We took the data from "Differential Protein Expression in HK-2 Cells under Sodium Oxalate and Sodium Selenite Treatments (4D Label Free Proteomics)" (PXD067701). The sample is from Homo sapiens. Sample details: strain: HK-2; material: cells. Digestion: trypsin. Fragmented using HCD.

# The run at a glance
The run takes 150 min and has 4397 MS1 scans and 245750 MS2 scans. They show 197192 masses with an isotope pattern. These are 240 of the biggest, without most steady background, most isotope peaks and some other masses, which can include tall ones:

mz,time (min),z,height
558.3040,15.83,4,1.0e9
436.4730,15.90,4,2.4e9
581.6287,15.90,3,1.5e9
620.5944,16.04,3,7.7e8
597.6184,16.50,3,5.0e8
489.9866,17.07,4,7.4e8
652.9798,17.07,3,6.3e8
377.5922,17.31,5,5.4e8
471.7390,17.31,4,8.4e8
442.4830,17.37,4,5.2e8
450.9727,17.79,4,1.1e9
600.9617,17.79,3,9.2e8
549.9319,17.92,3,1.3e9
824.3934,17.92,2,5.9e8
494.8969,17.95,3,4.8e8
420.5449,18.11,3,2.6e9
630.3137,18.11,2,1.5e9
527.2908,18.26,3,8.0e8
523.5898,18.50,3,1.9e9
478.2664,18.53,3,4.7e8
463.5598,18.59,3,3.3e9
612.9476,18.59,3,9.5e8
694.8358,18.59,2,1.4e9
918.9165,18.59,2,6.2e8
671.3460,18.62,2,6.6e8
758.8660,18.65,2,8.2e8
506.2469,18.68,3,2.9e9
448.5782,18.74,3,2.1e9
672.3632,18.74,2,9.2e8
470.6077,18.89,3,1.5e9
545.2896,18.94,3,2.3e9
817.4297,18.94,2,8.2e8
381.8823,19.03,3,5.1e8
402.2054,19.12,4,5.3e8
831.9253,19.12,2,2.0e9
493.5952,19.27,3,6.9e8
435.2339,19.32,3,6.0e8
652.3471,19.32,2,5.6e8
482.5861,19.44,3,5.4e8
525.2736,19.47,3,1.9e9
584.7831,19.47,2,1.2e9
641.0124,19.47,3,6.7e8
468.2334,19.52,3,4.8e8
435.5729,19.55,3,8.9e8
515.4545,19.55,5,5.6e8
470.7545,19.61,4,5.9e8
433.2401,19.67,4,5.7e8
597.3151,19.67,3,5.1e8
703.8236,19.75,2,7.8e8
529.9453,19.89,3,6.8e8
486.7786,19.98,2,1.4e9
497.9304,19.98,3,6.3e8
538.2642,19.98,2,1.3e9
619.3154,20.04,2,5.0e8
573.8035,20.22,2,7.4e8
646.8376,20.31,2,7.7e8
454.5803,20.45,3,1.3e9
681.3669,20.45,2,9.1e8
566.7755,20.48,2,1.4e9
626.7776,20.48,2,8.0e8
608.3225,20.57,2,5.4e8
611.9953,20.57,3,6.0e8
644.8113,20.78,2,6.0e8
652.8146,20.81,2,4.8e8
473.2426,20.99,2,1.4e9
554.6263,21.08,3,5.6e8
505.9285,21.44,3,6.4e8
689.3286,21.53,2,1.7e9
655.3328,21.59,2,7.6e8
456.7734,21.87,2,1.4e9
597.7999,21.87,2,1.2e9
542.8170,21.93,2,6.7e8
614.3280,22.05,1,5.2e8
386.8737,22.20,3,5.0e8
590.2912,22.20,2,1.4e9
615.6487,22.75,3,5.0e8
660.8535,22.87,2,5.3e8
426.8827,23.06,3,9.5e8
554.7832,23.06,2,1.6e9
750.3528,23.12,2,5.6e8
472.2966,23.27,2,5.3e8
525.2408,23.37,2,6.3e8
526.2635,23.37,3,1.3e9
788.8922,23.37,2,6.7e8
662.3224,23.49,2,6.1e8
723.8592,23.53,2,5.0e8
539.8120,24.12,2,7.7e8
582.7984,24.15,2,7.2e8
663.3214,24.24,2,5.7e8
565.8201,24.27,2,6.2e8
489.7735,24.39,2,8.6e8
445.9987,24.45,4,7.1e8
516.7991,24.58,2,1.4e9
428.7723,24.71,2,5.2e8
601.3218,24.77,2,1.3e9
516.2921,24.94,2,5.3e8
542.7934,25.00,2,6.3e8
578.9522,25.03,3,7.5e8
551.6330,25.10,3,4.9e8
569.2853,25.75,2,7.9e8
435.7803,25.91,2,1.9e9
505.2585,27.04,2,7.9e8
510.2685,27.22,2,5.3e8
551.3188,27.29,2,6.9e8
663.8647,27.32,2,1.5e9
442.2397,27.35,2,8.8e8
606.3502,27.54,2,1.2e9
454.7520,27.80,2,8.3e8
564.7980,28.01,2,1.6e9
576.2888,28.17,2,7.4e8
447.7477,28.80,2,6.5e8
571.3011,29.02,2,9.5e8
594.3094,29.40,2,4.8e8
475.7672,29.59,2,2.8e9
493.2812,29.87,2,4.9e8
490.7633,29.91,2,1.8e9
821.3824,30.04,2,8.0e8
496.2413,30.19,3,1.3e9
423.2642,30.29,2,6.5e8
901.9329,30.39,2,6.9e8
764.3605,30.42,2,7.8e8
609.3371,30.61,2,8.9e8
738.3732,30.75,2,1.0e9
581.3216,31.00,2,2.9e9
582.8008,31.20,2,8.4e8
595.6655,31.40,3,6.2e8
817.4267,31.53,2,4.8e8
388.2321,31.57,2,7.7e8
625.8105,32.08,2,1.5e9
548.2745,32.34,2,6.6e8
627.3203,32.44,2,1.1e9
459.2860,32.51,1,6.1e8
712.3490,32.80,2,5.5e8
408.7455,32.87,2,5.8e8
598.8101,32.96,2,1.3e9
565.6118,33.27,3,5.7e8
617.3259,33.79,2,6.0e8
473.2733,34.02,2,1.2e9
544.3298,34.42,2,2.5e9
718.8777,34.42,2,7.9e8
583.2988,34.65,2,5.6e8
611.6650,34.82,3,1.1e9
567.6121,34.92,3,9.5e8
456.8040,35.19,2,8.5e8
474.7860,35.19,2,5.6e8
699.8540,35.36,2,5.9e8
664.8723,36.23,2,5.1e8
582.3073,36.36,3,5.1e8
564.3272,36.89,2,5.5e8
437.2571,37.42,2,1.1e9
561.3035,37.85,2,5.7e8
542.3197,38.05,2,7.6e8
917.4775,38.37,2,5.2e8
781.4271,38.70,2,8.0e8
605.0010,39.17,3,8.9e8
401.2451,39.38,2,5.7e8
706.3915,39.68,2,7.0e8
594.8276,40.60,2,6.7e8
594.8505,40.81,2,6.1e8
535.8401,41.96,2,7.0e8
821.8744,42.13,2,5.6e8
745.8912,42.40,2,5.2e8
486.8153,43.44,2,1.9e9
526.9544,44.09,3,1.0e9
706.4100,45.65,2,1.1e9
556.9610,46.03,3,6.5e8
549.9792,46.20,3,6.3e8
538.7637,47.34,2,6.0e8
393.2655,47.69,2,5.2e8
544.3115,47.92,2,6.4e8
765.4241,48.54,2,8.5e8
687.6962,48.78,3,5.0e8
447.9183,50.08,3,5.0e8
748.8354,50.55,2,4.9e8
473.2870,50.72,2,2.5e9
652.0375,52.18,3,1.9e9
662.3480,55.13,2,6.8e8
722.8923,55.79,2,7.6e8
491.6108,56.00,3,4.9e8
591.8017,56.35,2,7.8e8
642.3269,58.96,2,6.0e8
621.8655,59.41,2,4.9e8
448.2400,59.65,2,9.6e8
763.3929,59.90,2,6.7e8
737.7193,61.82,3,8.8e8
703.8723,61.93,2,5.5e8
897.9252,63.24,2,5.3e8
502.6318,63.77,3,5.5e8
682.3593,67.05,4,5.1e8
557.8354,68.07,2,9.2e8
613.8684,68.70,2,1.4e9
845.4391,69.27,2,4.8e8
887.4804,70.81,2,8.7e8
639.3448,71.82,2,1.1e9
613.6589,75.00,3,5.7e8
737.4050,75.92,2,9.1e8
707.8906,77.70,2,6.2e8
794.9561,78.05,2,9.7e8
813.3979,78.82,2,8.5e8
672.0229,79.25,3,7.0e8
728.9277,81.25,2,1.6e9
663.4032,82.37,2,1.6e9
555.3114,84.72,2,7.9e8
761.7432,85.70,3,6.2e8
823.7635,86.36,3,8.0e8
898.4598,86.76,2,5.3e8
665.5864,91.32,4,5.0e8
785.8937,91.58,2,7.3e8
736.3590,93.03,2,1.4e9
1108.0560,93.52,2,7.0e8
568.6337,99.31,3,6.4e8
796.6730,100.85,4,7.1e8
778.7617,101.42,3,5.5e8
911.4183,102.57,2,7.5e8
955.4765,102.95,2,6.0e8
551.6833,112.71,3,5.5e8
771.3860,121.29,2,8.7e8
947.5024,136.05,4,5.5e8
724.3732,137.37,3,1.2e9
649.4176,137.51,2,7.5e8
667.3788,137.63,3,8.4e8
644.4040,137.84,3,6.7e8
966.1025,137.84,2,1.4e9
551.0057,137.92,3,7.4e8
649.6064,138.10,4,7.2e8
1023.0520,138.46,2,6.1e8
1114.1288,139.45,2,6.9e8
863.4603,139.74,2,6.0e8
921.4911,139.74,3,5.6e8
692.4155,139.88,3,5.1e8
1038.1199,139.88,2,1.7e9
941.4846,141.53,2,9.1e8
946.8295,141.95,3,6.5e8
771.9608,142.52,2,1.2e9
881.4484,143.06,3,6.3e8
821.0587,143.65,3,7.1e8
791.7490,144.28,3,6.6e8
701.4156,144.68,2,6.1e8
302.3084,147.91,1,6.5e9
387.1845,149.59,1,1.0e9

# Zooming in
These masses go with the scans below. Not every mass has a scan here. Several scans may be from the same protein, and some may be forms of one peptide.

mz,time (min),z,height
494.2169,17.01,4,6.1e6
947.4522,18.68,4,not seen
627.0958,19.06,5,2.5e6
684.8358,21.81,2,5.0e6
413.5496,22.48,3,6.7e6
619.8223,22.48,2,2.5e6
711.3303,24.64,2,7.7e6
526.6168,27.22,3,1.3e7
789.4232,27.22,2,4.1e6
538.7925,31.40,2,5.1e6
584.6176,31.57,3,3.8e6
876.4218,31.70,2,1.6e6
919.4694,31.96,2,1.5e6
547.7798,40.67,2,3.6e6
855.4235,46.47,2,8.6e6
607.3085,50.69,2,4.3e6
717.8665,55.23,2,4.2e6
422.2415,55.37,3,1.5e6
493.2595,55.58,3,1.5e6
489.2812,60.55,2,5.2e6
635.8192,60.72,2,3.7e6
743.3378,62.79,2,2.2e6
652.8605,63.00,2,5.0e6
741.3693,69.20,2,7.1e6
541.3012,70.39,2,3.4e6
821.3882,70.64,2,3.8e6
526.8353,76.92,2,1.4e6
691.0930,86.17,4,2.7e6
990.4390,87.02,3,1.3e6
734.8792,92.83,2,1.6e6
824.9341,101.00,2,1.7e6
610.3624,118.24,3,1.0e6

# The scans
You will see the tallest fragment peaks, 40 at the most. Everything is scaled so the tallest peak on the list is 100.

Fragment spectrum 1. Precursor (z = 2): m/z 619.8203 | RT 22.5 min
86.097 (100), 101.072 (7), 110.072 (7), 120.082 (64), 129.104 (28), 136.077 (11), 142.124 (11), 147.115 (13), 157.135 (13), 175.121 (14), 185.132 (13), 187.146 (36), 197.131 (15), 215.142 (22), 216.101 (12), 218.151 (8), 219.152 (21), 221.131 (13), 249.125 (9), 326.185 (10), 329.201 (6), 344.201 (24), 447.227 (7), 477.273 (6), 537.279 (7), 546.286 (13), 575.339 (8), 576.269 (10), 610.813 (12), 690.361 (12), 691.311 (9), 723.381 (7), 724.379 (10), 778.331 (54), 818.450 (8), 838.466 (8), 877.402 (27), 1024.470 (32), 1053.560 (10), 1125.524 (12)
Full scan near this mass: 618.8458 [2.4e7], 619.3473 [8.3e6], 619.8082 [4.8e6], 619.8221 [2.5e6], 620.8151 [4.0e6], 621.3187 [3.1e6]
ID: FGTDKDVFGPR
Certainty: high, 90%
Fragment annotation:
120.082: imm F
175.121: y1
329.201: y3
537.279: y10-H2O 2+
546.286: y10 2+
575.339: y5
610.813: precursor-H2O 2+
690.361: y6
818.450: y7

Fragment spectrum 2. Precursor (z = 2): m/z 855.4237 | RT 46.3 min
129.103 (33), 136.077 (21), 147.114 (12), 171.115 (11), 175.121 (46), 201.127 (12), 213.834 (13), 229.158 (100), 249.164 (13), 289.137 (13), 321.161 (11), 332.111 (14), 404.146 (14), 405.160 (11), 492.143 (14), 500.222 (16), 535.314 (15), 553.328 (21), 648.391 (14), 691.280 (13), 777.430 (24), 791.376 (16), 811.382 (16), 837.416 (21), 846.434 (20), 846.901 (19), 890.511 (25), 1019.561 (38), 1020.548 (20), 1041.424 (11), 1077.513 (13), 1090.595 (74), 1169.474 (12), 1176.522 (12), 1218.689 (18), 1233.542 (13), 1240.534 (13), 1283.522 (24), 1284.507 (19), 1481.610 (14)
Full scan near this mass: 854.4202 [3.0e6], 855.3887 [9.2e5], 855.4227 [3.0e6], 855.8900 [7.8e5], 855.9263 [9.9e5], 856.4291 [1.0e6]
ID: SDEC[+57.0215]KAEIELFVNR
Certainty: very high, 99%
Fragment annotation:
175.121: y1
332.111: b3
492.143: b4
648.391: y5
691.280: b6
777.430: y6
846.901: precursor-NH3 2+
890.511: y7
1019.561: y8
1090.595: y9
1218.689: y10

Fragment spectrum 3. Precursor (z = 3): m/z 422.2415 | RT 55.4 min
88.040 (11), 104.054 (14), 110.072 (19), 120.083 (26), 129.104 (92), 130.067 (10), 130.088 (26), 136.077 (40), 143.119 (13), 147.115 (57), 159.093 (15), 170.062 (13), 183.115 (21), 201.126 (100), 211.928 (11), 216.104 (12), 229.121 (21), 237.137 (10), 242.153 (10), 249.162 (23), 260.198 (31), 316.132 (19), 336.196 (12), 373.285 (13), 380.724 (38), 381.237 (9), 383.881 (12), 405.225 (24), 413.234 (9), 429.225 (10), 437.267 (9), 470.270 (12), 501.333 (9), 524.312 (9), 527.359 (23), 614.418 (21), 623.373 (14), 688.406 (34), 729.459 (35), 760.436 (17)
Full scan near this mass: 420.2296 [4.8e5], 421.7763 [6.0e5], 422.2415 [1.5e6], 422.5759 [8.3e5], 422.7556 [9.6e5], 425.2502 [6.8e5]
ID: DLYIHVTYIK
Certainty: very high, 99%
Fragment annotation:
88.040: a1
110.072: imm H
129.104: y1-H2O
130.088: y1-NH3
136.077: imm Y
147.115: y1
201.126: a2
229.121: b2
237.137: internal HV
260.198: y2
380.724: y6 2+
437.267: y7 2+
524.312: y4
623.373: y5
760.436: y6

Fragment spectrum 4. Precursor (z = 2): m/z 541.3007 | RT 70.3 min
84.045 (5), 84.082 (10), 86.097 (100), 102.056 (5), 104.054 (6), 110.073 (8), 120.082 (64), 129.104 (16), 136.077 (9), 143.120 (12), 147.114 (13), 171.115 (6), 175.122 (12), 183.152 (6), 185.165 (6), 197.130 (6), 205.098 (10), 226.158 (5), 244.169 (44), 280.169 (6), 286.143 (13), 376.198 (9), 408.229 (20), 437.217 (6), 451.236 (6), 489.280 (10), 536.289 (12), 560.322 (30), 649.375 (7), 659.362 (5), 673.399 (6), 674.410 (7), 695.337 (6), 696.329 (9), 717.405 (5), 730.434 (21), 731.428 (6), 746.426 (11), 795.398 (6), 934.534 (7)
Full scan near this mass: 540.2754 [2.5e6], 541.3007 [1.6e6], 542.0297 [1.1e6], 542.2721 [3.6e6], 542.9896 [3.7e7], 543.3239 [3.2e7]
ID: FGFGIAISGGR
Certainty: very high, 99%
Fragment annotation:
86.097: imm L/I
120.082: imm F
143.120: internal GI-CO
171.115: internal GI
175.122: y1
205.098: b2
376.198: y4
489.280: y5
560.322: y6
673.399: y7
730.434: y8
934.534: y10

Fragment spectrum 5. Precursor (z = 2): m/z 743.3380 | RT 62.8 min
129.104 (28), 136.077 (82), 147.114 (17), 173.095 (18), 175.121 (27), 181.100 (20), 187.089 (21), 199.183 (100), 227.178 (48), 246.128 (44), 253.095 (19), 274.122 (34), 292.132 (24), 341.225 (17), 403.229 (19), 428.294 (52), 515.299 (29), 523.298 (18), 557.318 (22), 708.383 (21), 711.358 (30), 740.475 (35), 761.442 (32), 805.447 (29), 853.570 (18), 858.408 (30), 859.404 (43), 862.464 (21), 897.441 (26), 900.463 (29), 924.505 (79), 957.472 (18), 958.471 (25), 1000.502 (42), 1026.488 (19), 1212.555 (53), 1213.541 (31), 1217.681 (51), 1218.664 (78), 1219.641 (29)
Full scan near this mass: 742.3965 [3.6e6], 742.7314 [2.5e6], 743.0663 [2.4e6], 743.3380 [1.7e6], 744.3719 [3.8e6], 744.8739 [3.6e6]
ID: SWGEEWGMGGYVK
Certainty: high, 90%
Fragment annotation:
129.104: y1-H2O
136.077: imm Y
147.114: y1
246.128: a2
274.122: b2
523.298: y5
711.358: y7
897.441: y8
1026.488: y9
1212.555: y11

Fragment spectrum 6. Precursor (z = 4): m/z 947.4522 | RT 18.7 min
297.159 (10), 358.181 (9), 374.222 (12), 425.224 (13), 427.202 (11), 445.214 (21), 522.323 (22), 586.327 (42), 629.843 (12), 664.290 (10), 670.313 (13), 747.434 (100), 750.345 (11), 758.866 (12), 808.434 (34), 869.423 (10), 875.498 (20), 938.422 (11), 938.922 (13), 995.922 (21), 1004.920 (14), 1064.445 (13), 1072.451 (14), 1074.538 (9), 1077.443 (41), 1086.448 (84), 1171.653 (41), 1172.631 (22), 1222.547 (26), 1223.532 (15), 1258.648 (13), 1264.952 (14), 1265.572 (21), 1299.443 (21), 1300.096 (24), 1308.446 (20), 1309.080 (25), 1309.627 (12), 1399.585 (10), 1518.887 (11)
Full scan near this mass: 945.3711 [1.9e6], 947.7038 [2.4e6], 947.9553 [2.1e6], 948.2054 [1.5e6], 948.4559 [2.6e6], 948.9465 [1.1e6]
ID: SSEPVREDSSGMHHENQTYPPYSPQAQPQPIHR
Certainty: high, 90%
Fragment annotation:
297.159: internal PQA
358.181: internal YPP
374.222: y6 2+
445.214: internal PPYS
522.323: y4
586.327: y10 2+
629.843: y11 2+
747.434: y6
808.434: y14 2+
875.498: y7
995.922: b18-H2O 2+
1004.920: b18 2+
1077.443: b19-H2O 2+
1086.448: b19 2+
1171.653: y10
1258.648: y11
1399.585: b13

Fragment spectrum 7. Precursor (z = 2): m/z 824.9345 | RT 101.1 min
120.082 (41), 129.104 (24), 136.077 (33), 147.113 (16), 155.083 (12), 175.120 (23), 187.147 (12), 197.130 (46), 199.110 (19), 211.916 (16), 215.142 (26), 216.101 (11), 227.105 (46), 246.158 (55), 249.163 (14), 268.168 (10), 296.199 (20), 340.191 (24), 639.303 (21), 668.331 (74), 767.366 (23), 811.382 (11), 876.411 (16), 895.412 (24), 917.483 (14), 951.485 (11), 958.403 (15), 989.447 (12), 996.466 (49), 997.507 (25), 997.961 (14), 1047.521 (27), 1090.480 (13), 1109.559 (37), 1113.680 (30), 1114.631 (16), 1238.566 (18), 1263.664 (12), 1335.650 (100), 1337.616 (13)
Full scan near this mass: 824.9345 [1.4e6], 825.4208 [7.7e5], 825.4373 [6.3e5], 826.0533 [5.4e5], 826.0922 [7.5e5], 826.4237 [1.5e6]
ID: LTVPELTQQMFDAR
Certainty: very high, 99%
Fragment annotation:
120.082: imm F
175.120: y1
187.147: a2
197.130: b2-H2O
199.110: internal PE-CO
215.142: b2
227.105: internal PE
246.158: y2
296.199: b3-H2O
340.191: internal PEL
639.303: y5
668.331: y11 2+
767.366: y6
895.412: y7
996.466: y8
1109.559: y9
1335.650: y11

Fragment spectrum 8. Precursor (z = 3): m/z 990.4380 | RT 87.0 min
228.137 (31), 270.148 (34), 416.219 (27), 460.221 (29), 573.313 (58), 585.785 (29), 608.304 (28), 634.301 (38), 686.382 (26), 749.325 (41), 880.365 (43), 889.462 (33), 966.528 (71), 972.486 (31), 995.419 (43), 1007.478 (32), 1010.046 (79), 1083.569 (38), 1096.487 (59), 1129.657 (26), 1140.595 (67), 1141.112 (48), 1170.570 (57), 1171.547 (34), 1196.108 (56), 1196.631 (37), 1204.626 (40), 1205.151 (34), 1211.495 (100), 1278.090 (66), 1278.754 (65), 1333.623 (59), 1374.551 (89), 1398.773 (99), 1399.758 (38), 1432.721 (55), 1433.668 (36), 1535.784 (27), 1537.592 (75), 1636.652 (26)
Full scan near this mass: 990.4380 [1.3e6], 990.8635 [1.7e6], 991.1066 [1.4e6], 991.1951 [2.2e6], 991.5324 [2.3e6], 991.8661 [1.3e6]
ID: EDLHLPSTNYYVYYDTDMDQAMER
Certainty: high, 90%
Fragment annotation:
585.785: b10 2+
608.304: b5
634.301: y5
749.325: y6
880.365: y7
1007.478: b9
1333.623: b11
1374.551: y11
1537.592: y12
1636.652: y13

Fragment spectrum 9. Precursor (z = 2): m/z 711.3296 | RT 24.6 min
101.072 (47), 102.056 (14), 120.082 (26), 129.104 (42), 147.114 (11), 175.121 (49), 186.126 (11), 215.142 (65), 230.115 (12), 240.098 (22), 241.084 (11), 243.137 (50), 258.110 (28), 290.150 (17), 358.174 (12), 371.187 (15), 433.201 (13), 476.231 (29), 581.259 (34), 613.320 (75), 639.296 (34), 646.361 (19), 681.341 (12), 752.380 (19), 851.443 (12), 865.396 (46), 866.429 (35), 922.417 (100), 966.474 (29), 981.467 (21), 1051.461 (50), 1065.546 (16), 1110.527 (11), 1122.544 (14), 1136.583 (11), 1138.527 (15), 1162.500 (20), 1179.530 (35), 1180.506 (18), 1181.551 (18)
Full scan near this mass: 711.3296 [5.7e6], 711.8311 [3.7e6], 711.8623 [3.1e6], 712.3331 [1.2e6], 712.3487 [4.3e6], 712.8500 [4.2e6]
ID: IEQEGPEYWDR
Certainty: very high, 99%
Fragment annotation:
101.072: imm Q
102.056: imm E
175.121: y1
215.142: a2
230.115: internal EQ-CO
243.137: b2
258.110: internal EQ
290.150: y2
433.201: y6 2+
476.231: y3
581.259: y9-H2O 2+
639.296: y4
865.396: y6
922.417: y7
1051.461: y8
1162.500: y9-NH3
1179.530: y9

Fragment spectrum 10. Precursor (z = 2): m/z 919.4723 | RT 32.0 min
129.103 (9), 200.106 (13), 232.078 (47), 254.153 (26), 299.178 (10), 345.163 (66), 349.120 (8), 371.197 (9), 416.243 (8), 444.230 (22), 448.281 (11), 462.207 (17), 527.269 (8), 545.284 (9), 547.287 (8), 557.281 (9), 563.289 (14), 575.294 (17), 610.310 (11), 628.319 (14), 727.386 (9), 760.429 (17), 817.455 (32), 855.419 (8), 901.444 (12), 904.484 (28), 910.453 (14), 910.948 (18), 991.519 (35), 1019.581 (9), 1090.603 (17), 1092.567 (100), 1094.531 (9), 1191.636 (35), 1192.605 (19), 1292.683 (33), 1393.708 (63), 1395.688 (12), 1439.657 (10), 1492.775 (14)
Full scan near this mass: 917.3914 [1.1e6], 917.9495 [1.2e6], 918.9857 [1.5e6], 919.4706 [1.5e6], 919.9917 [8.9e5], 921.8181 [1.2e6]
ID: KSDEC[+57.0215]KAEIELFVNR
Certainty: low, 60%
Fragment annotation:
371.197: y3-NH3
855.419: y14 2+
910.453: precursor-H2O 2+
910.948: precursor-NH3 2+
1090.603: y9

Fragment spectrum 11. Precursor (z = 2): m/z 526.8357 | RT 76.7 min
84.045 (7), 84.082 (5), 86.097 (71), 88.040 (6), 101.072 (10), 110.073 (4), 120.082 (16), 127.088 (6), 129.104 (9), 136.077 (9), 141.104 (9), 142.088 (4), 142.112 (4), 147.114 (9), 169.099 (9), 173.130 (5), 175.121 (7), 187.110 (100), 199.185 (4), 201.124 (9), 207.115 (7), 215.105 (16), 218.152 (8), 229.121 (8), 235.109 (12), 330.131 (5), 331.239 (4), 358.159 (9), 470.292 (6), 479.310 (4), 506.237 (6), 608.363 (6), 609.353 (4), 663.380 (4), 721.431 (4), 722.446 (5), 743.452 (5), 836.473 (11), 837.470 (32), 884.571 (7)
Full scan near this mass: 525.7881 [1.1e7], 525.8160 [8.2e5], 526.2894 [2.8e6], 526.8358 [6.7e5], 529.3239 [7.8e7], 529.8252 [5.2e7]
ID: LPVVQLLDR
Certainty: very low, 30%
Fragment annotation:
84.045: imm Q-NH3
86.097: imm L/I
88.040: imm D
101.072: imm Q
175.121: y1
470.292: y8 2+
743.452: y6

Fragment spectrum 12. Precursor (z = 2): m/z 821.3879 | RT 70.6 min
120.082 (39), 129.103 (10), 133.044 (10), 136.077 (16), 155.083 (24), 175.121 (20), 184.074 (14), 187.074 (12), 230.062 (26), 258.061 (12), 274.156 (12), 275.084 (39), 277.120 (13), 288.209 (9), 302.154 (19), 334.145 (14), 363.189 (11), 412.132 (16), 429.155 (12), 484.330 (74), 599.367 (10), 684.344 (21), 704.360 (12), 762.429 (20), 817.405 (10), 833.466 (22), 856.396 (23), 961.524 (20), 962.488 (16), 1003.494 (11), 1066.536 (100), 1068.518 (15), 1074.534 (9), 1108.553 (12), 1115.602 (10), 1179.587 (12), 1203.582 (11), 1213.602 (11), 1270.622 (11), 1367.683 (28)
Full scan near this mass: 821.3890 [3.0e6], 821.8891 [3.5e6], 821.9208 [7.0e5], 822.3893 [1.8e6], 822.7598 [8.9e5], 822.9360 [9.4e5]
ID: C[+57.0215]NPGFPIGC[+57.0215]YITDK
Certainty: high, 90%
Fragment annotation:
120.082: imm F
129.103: y1-H2O
133.044: a1
136.077: imm Y
155.083: internal PG
258.061: b2-NH3
275.084: b2
302.154: internal PGF
363.189: y3
412.132: b4-NH3
429.155: b4
684.344: y12 2+
856.396: y7
1066.536: y9
1213.602: y10
1270.622: y11
1367.683: y12

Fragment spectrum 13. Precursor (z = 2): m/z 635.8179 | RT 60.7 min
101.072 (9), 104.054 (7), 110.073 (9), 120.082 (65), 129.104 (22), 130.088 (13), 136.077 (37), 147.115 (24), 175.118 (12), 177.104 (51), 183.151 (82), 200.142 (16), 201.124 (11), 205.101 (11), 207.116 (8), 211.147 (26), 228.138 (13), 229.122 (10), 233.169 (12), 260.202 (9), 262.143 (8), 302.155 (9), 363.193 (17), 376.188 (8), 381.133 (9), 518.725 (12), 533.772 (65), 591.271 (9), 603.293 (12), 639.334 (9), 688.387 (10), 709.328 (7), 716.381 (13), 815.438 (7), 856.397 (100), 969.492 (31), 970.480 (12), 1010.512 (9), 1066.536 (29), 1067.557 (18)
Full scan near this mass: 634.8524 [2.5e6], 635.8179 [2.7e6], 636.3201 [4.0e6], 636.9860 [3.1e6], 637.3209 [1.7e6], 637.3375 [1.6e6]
Relative to scan 12, the neutral mass is about 371.14 Da lighter. The peaks in common include scan 12's y3, y7 and y9.
ID: GFPIGC[+57.0215]YITDK
Certainty: very high, 99%
Fragment annotation:
120.082: imm F
129.104: y1-H2O
130.088: y1-NH3
136.077: imm Y
147.115: y1
177.104: a2
183.151: internal PI-CO
205.101: b2
211.147: internal PI
262.143: y2
302.155: b3
363.193: y3
533.772: y9 2+
591.271: internal PIGC[+57.0215]Y
856.397: y7
969.492: y8
1066.536: y9

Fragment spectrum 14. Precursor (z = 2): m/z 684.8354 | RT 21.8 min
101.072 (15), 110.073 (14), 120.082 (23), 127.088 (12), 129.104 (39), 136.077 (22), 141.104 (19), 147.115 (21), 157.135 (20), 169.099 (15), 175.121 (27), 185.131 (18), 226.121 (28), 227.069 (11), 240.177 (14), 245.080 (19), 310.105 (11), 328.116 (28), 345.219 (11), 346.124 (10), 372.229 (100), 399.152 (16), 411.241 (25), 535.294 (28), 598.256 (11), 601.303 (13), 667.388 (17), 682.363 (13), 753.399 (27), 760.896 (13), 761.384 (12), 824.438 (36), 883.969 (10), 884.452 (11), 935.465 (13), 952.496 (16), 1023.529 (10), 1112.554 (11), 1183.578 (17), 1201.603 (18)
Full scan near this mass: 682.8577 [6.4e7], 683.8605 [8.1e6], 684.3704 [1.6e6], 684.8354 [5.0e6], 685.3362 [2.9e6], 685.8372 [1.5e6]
ID: EDTAQAAFYPQK
Certainty: very high, 99%
Fragment annotation:
101.072: imm Q
120.082: imm F
129.104: y1-H2O
136.077: imm Y
147.115: y1
226.121: internal PQ
227.069: b2-H2O
245.080: b2
328.116: b3-H2O
346.124: b3
372.229: y3
399.152: b4-H2O
535.294: y4
598.256: b6-H2O
682.363: y5
753.399: y6
824.438: y7
935.465: y8-NH3
952.496: y8
1023.529: y9

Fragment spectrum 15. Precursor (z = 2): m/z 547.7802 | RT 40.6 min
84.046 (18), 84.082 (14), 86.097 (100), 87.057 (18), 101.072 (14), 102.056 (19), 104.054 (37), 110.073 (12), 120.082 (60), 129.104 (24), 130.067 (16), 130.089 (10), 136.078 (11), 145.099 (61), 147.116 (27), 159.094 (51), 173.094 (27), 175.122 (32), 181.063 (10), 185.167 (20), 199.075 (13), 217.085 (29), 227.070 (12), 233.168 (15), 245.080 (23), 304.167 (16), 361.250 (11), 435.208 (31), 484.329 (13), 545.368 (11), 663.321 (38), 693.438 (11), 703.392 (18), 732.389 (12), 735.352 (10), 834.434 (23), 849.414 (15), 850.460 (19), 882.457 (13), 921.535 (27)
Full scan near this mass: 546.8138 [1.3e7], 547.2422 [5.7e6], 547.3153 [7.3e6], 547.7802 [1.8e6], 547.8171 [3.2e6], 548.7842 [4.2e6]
ID: DEFGALESVK
Certainty: low, 45%
Fragment annotation:
84.046: imm E-H2O
84.082: imm K-NH3
86.097: imm L/I
102.056: imm E
120.082: imm F
129.104: y1-H2O
130.089: y1-NH3
147.116: y1
217.085: a2
227.070: b2-H2O
245.080: b2
703.392: y7
850.460: y8

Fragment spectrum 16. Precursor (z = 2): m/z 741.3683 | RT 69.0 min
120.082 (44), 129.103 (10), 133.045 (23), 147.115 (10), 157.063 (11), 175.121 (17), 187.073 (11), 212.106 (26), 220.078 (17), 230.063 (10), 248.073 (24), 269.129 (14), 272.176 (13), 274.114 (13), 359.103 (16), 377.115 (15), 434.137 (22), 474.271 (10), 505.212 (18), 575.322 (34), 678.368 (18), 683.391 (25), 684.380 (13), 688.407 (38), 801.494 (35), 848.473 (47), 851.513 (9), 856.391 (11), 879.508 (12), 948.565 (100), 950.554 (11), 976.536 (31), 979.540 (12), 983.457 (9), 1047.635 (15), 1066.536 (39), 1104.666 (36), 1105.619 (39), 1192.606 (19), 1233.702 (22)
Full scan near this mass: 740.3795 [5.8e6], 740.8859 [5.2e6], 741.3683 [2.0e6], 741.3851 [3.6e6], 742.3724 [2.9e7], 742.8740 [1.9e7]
Compared with scan 13, this peptide measures about 211.10 Da heavier. Shared peaks include that scan's y1, y7 and y9.
ID: NPGFPIGC[+57.0215]YITDK
Certainty: moderate, 75%
Fragment annotation:
120.082: imm F
129.103: y1-H2O
133.045: imm C(cam)
147.115: y1
212.106: b2
269.129: b3
856.391: y7
1066.536: y9

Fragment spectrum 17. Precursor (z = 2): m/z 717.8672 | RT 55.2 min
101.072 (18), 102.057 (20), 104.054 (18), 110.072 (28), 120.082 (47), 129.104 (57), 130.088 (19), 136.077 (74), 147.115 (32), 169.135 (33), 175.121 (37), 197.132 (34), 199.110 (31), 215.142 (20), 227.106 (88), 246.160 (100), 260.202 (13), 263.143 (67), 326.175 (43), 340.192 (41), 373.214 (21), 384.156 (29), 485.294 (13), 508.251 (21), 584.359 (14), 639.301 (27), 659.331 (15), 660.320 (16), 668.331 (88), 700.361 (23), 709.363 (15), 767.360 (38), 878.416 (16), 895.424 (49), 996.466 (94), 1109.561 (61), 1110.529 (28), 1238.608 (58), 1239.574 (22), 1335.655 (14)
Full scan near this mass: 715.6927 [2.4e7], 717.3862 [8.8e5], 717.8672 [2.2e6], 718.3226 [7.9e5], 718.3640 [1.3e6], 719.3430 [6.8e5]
Relative to scan 7, the neutral mass is about 214.13 Da lighter. Recurring here: scan 7's y2, y5, y6, y7, y8, y9, y11 and y11 2+.
ID: VPELTQQMFDAR
Certainty: very high, 99%
Fragment annotation:
101.072: imm Q
102.057: imm E
104.054: imm M
120.082: imm F
169.135: a2
175.121: y1
197.132: b2
199.110: internal PE-CO
215.142: internal LT
227.106: internal PE
246.160: y2
326.175: b3
340.192: internal PEL
508.251: y4
639.301: y5
659.331: y11-H2O 2+
668.331: y11 2+
709.363: precursor-NH3 2+
767.360: y6
895.424: y7
996.466: y8
1109.561: y9
1238.608: y10
1335.655: y11

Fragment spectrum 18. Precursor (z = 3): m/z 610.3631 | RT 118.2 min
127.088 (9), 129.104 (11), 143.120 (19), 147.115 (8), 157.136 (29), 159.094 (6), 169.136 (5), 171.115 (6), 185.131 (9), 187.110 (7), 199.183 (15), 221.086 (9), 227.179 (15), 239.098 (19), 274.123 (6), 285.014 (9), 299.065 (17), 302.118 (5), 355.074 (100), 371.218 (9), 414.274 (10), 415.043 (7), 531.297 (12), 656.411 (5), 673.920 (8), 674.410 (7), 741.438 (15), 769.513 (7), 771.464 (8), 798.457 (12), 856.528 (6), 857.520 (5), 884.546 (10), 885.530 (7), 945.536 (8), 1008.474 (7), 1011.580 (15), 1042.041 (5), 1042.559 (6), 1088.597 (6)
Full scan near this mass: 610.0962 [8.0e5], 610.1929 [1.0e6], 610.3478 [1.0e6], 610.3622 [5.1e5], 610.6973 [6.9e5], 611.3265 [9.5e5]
ID: GFLRPVTIFGPIADVAR
Certainty: high, 90%
Fragment annotation:
371.218: y7 2+
531.297: y5
741.438: y7
771.464: b7
798.457: y8
884.546: b8
945.536: y9

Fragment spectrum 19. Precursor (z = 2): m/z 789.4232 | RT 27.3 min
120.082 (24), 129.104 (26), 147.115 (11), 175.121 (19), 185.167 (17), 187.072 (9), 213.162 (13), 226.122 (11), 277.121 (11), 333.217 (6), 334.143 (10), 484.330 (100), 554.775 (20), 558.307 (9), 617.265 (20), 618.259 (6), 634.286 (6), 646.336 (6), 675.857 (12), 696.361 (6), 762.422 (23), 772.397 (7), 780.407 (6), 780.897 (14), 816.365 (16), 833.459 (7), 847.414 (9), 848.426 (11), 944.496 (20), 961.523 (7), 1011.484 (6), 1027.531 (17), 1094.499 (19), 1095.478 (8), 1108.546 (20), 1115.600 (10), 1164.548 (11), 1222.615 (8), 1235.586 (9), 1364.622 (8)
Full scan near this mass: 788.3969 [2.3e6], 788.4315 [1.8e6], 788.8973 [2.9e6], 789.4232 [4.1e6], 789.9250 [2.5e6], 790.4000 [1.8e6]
ID: LNKQDEFGALESVK
Certainty: high, 90%
Fragment annotation:
120.082: imm F
129.104: y1-H2O
147.115: y1
333.217: y3
558.307: y5-NH3
675.857: y12 2+
780.407: precursor-H2O 2+
780.897: precursor-NH3 2+
1222.615: y11

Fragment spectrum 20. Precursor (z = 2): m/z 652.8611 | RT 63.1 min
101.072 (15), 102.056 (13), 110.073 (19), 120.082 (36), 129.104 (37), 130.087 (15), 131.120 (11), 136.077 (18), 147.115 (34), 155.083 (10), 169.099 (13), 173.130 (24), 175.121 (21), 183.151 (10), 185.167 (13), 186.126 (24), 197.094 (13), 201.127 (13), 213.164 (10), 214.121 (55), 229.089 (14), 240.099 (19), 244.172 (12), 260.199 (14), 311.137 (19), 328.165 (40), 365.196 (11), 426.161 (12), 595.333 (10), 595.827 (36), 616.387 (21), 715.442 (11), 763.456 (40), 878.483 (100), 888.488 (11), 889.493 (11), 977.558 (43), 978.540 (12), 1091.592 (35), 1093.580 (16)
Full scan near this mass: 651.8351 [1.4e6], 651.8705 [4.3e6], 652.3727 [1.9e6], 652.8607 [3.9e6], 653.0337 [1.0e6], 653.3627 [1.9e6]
ID: VNNVDFTNIIR
Certainty: very high, 99%
Fragment annotation:
120.082: imm F
175.121: y1
186.126: a2
197.094: b2-NH3
214.121: b2
311.137: b3-NH3
328.165: b3
616.387: y5
763.456: y6
878.483: y7
977.558: y8
1091.592: y9

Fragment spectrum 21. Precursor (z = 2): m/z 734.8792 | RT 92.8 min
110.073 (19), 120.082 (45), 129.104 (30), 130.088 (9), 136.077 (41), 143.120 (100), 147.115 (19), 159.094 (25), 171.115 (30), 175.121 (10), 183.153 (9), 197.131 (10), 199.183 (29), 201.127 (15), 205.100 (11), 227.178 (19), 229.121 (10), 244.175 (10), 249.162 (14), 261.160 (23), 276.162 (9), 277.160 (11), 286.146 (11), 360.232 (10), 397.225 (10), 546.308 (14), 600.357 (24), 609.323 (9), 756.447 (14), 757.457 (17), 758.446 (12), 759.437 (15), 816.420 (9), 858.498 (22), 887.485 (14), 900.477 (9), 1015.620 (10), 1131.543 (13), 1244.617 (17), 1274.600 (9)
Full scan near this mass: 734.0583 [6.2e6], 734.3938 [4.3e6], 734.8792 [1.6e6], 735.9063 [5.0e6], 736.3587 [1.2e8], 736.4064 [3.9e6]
ID: FGENYVQELLEK
Certainty: moderate, 75%
Fragment annotation:
120.082: imm F
129.104: y1-H2O
130.088: y1-NH3
136.077: imm Y
147.115: y1
205.100: b2
759.437: y6
858.498: y7

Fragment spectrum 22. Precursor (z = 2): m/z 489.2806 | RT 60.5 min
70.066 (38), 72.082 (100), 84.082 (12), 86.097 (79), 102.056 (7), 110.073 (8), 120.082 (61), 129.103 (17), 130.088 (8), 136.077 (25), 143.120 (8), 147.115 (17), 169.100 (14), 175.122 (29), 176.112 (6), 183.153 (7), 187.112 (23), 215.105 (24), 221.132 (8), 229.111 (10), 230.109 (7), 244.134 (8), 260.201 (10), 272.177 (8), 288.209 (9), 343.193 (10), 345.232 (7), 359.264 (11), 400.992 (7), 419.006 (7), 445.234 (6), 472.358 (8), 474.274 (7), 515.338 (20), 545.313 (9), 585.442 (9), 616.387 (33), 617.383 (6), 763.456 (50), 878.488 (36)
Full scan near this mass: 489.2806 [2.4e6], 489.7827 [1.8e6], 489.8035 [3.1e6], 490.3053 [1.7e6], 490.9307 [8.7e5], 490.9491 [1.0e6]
Against scan 20, the neutral mass is about 327.16 Da lighter. Shared peaks include scan 20's y1, y5, y6 and y7.
ID: VDFTNIIR
Certainty: very high, 99%
Fragment annotation:
72.082: imm V
86.097: imm L/I
120.082: imm F
175.122: y1
187.112: a2
215.105: b2
288.209: y2
515.338: y4
616.387: y5
763.456: y6
878.488: y7

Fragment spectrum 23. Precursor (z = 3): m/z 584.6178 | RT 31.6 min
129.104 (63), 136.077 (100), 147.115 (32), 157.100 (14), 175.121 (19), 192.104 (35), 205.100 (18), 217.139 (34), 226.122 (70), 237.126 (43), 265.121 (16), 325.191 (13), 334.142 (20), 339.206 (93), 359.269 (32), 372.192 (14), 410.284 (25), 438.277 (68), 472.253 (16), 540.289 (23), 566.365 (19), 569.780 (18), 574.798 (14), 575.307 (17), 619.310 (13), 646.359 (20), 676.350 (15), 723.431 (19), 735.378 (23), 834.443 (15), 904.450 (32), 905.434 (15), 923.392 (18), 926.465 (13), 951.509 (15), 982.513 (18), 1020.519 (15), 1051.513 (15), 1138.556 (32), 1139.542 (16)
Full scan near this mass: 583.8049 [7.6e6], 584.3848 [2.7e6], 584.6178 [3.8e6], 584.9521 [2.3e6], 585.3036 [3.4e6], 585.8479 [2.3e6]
ID: YTYSVSFEEDDKIR
Certainty: very high, 99%
Fragment annotation:
136.077: imm Y
175.121: y1
237.126: a2
265.121: b2
569.780: y9 2+
619.310: y10 2+
646.359: y5
904.450: y7
1051.513: y8
1138.556: y9

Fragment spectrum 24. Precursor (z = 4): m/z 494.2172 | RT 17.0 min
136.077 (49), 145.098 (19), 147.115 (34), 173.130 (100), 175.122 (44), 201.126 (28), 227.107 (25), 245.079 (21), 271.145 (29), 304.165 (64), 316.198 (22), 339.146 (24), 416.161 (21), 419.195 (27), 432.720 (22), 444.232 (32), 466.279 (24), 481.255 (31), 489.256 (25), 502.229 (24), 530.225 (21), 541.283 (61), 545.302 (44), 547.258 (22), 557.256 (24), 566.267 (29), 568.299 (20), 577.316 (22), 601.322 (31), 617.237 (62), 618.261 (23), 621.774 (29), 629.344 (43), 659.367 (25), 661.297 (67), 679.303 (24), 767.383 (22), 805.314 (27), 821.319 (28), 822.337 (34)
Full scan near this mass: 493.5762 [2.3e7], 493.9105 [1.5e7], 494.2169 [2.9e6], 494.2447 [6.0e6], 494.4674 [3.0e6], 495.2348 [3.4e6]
ID: SNHYDPEEDEEYYRK
Certainty: high, 90%
Fragment annotation:
136.077: imm Y
147.115: y1
339.146: b3
416.161: internal HYD
466.279: y3
557.256: y8-H2O 2+
617.237: b5
621.774: y9-H2O 2+
629.344: y4
679.303: y10 2+

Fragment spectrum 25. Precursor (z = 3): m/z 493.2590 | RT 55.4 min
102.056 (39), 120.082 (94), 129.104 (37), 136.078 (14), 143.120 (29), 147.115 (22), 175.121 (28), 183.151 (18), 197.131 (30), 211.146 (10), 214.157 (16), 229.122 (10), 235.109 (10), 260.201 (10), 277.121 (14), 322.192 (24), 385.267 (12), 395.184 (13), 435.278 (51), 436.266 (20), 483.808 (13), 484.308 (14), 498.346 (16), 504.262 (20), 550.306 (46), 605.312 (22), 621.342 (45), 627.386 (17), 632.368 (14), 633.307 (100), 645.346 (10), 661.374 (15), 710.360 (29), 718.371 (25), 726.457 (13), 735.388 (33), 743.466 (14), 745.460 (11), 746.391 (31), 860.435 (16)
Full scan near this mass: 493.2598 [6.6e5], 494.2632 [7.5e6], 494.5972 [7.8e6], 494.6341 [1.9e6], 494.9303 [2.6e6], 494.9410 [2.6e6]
ID: GLEFDTGIHYIGR
Certainty: very low, 35%
Fragment annotation:
102.056: imm E
120.082: imm F
136.078: imm Y
143.120: a2
175.121: y1
645.346: y5

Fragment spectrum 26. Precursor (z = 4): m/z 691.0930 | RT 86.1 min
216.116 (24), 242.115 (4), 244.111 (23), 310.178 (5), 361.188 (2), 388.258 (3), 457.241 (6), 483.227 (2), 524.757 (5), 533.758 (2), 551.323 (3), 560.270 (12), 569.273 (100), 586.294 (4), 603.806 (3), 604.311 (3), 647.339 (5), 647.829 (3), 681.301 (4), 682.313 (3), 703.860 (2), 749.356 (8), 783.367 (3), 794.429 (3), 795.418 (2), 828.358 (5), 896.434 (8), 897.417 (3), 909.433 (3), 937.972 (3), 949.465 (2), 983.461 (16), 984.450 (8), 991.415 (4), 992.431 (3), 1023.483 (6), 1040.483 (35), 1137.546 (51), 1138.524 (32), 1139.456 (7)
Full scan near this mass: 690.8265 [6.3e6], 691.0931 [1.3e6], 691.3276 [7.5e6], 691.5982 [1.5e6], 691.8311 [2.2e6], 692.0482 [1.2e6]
ID: NNHHLFTTTINLNSMNDGWYGALK
Certainty: high, 90%
Fragment annotation:
388.258: y4
483.227: b8 2+
524.757: b9-H2O 2+
533.758: b9 2+
551.323: y5
703.860: b12 2+
783.367: y14-NH3 2+
794.429: y7
909.433: y8
949.465: y17 2+
984.450: b17 2+
1023.483: y9

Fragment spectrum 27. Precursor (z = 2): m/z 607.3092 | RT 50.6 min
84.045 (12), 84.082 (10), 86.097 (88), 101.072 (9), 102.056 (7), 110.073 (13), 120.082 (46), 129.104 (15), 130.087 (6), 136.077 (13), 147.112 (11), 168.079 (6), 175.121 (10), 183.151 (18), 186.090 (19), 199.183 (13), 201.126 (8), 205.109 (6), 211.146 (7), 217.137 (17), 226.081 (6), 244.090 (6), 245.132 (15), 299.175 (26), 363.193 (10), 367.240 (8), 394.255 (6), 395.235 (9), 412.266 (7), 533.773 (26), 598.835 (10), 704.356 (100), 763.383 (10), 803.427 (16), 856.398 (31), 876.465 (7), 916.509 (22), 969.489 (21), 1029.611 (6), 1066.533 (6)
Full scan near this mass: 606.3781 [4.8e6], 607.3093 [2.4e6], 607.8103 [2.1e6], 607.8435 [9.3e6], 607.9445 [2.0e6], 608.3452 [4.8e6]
Against scan 13, the neutral mass is about 57.02 Da lighter. Recurring here: that scan's y3, y7, y8, y9 and y9 2+. Moved by the same mass: that scan's b3 to 245.132 (b2 here).
ID: FPIGC[+57.0215]YITDK
Certainty: very high, 99%
Fragment annotation:
84.082: imm K-NH3
86.097: imm L/I
120.082: imm F
129.104: y1-H2O
130.087: y1-NH3
136.077: imm Y
183.151: internal PI-CO
211.146: internal PI
217.137: a2
245.132: b2
363.193: y3
533.773: y9 2+
704.356: internal PIGC[+57.0215]YI
856.398: y7
969.489: y8
1066.533: y9

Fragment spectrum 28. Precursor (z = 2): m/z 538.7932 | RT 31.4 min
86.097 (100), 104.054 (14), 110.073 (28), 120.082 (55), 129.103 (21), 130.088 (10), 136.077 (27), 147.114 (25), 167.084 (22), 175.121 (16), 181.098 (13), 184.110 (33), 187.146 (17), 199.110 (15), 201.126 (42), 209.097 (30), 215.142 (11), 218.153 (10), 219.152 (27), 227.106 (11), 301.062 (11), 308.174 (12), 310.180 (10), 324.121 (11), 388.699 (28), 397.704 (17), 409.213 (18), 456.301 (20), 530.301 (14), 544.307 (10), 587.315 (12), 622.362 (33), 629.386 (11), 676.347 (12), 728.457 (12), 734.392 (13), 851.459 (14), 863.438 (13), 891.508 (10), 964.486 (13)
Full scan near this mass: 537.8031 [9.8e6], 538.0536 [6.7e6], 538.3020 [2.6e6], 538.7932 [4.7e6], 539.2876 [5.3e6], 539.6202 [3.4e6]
ID: EPDIYQIAK
Certainty: very high, 98%
Fragment annotation:
86.097: imm L/I
129.103: y1-H2O
130.088: y1-NH3
136.077: imm Y
147.114: y1
199.110: a2
201.126: y2-NH3
218.153: y2
227.106: b2
324.121: b3-H2O
622.362: y5

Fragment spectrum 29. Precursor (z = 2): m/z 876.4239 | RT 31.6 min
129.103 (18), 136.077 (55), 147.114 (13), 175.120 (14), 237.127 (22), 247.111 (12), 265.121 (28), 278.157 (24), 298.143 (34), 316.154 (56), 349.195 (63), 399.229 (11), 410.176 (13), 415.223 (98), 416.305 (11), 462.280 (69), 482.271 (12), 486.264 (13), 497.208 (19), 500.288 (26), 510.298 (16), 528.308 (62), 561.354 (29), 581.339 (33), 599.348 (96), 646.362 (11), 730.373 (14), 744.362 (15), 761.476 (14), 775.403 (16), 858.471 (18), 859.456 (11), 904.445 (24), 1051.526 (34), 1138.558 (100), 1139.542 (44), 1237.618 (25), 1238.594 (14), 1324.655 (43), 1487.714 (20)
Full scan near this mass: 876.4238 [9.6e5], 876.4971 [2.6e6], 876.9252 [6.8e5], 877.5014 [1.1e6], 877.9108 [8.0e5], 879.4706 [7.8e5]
Same neutral mass as scan 23, in a different charge state and at about the same time. Recurring here: scan 23's b2, y1, y5, y7, y8 and y9.
ID: YTYSVSFEEDDKIR
Certainty: very high, 99%
Fragment annotation:
136.077: imm Y
175.120: y1
237.127: a2
247.111: b2-H2O
265.121: b2
410.176: b3-H2O
416.305: y3
497.208: b4-H2O
646.362: y5
744.362: y12 2+
775.403: y6
904.445: y7
1051.526: y8
1138.558: y9
1237.618: y10
1324.655: y11
1487.714: y12

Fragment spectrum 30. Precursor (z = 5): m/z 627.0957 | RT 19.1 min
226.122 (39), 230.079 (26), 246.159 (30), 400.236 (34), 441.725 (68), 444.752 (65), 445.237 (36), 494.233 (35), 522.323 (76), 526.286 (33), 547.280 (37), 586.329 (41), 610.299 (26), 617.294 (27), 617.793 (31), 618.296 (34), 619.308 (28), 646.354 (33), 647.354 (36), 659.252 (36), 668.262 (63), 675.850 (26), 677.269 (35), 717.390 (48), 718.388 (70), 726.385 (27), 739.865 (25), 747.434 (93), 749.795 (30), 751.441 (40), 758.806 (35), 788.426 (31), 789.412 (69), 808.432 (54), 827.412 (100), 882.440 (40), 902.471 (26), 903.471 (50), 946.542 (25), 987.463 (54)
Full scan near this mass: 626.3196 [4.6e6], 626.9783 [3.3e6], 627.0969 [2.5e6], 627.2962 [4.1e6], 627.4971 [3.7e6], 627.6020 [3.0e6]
Relative to scan 6, this peptide measures about 655.34 Da lighter. Recurring here: scan 6's y4, y6, y10 2+ and y14 2+.
ID: EDSSGMHHENQTYPPYSPQAQPQPIHR
Certainty: low, 60%
Fragment annotation:
522.323: y4
586.329: y10 2+
668.262: b12-H2O 2+
677.269: b12 2+
747.434: y6
749.795: b13-H2O 2+
758.806: b13 2+
808.432: y14 2+
946.542: y8

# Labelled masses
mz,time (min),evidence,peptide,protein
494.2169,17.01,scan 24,SNHYDPEEDEEYYRK,TJP1
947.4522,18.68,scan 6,SSEPVREDSSGMHHENQTYPPYSPQAQPQPIHR,TJP1
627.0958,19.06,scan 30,EDSSGMHHENQTYPPYSPQAQPQPIHR (uncertain),"TJP1, if the peptide is right"
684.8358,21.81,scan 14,EDTAQAAFYPQK,TJP1
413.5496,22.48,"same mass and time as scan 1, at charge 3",FGTDKDVFGPR,SCAF4
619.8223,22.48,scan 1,FGTDKDVFGPR,SCAF4
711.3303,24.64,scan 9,IEQEGPEYWDR,HLA-B
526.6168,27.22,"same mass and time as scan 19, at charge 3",LNKQDEFGALESVK,GCSH
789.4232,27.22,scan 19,LNKQDEFGALESVK,GCSH
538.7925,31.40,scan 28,EPDIYQIAK,TJP1
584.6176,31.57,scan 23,YTYSVSFEEDDKIR,TM9SF2
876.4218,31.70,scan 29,YTYSVSFEEDDKIR,TM9SF2
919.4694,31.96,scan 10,KSDEC[+57.0215]KAEIELFVNR (uncertain),"TM9SF2, if the peptide is right"
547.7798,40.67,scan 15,DEFGALESVK (only a guess),"GCSH, if the peptide is right"
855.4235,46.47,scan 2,SDEC[+57.0215]KAEIELFVNR,TM9SF2
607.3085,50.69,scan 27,FPIGC[+57.0215]YITDK,TM9SF2
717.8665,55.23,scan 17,VPELTQQMFDAR,TUBB6
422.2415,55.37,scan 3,DLYIHVTYIK,BPNT2
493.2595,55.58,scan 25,GLEFDTGIHYIGR (only a guess),"RETSAT, if the peptide is right"
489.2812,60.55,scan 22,VDFTNIIR,TJP1
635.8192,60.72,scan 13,GFPIGC[+57.0215]YITDK,TM9SF2
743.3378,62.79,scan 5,SWGEEWGMGGYVK,CTSL
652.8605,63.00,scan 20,VNNVDFTNIIR,TJP1
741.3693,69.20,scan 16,NPGFPIGC[+57.0215]YITDK (uncertain),"TM9SF2, if the peptide is right"
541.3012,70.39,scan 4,FGFGIAISGGR,TJP1
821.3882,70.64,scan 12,C[+57.0215]NPGFPIGC[+57.0215]YITDK,TM9SF2
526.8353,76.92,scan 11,LPVVQLLDR (only a guess),"RETSAT, if the peptide is right"
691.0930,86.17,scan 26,NNHHLFTTTINLNSMNDGWYGALK,TJP1
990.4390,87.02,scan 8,EDLHLPSTNYYVYYDTDMDQAMER,RETSAT
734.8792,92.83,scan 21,FGENYVQELLEK (uncertain),"PLPBP, if the peptide is right"
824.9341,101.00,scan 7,LTVPELTQQMFDAR,TUBB6
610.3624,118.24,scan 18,GFLRPVTIFGPIADVAR,TJP1

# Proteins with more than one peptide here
- Scans 2, 12, 13, 23, 27 and 29: 5 peptides of Transmembrane 9 superfamily member 2 (TM9SF2, Q99805). These scans cover residues 53-66, 174-187 and 269-282 of its 663 residues. Scans 10 and 16 may belong here too.
- Scans 4, 6, 14, 18, 20, 22, 24, 26 and 28: 9 peptides of Tight junction protein 1 (TJP1, Q07157). These scans cover residues 32-42, 470-480, 642-658, 665-673, 764-787, 877-909, 1343-1357 and 1491-1502 of its 1748 residues. Scan 30 may belong here too.
- Scans 7 and 17: 2 peptides of Tubulin beta-6 chain (TUBB6, Q9BUF5). These scans cover residues 284-297 of its 446 residues.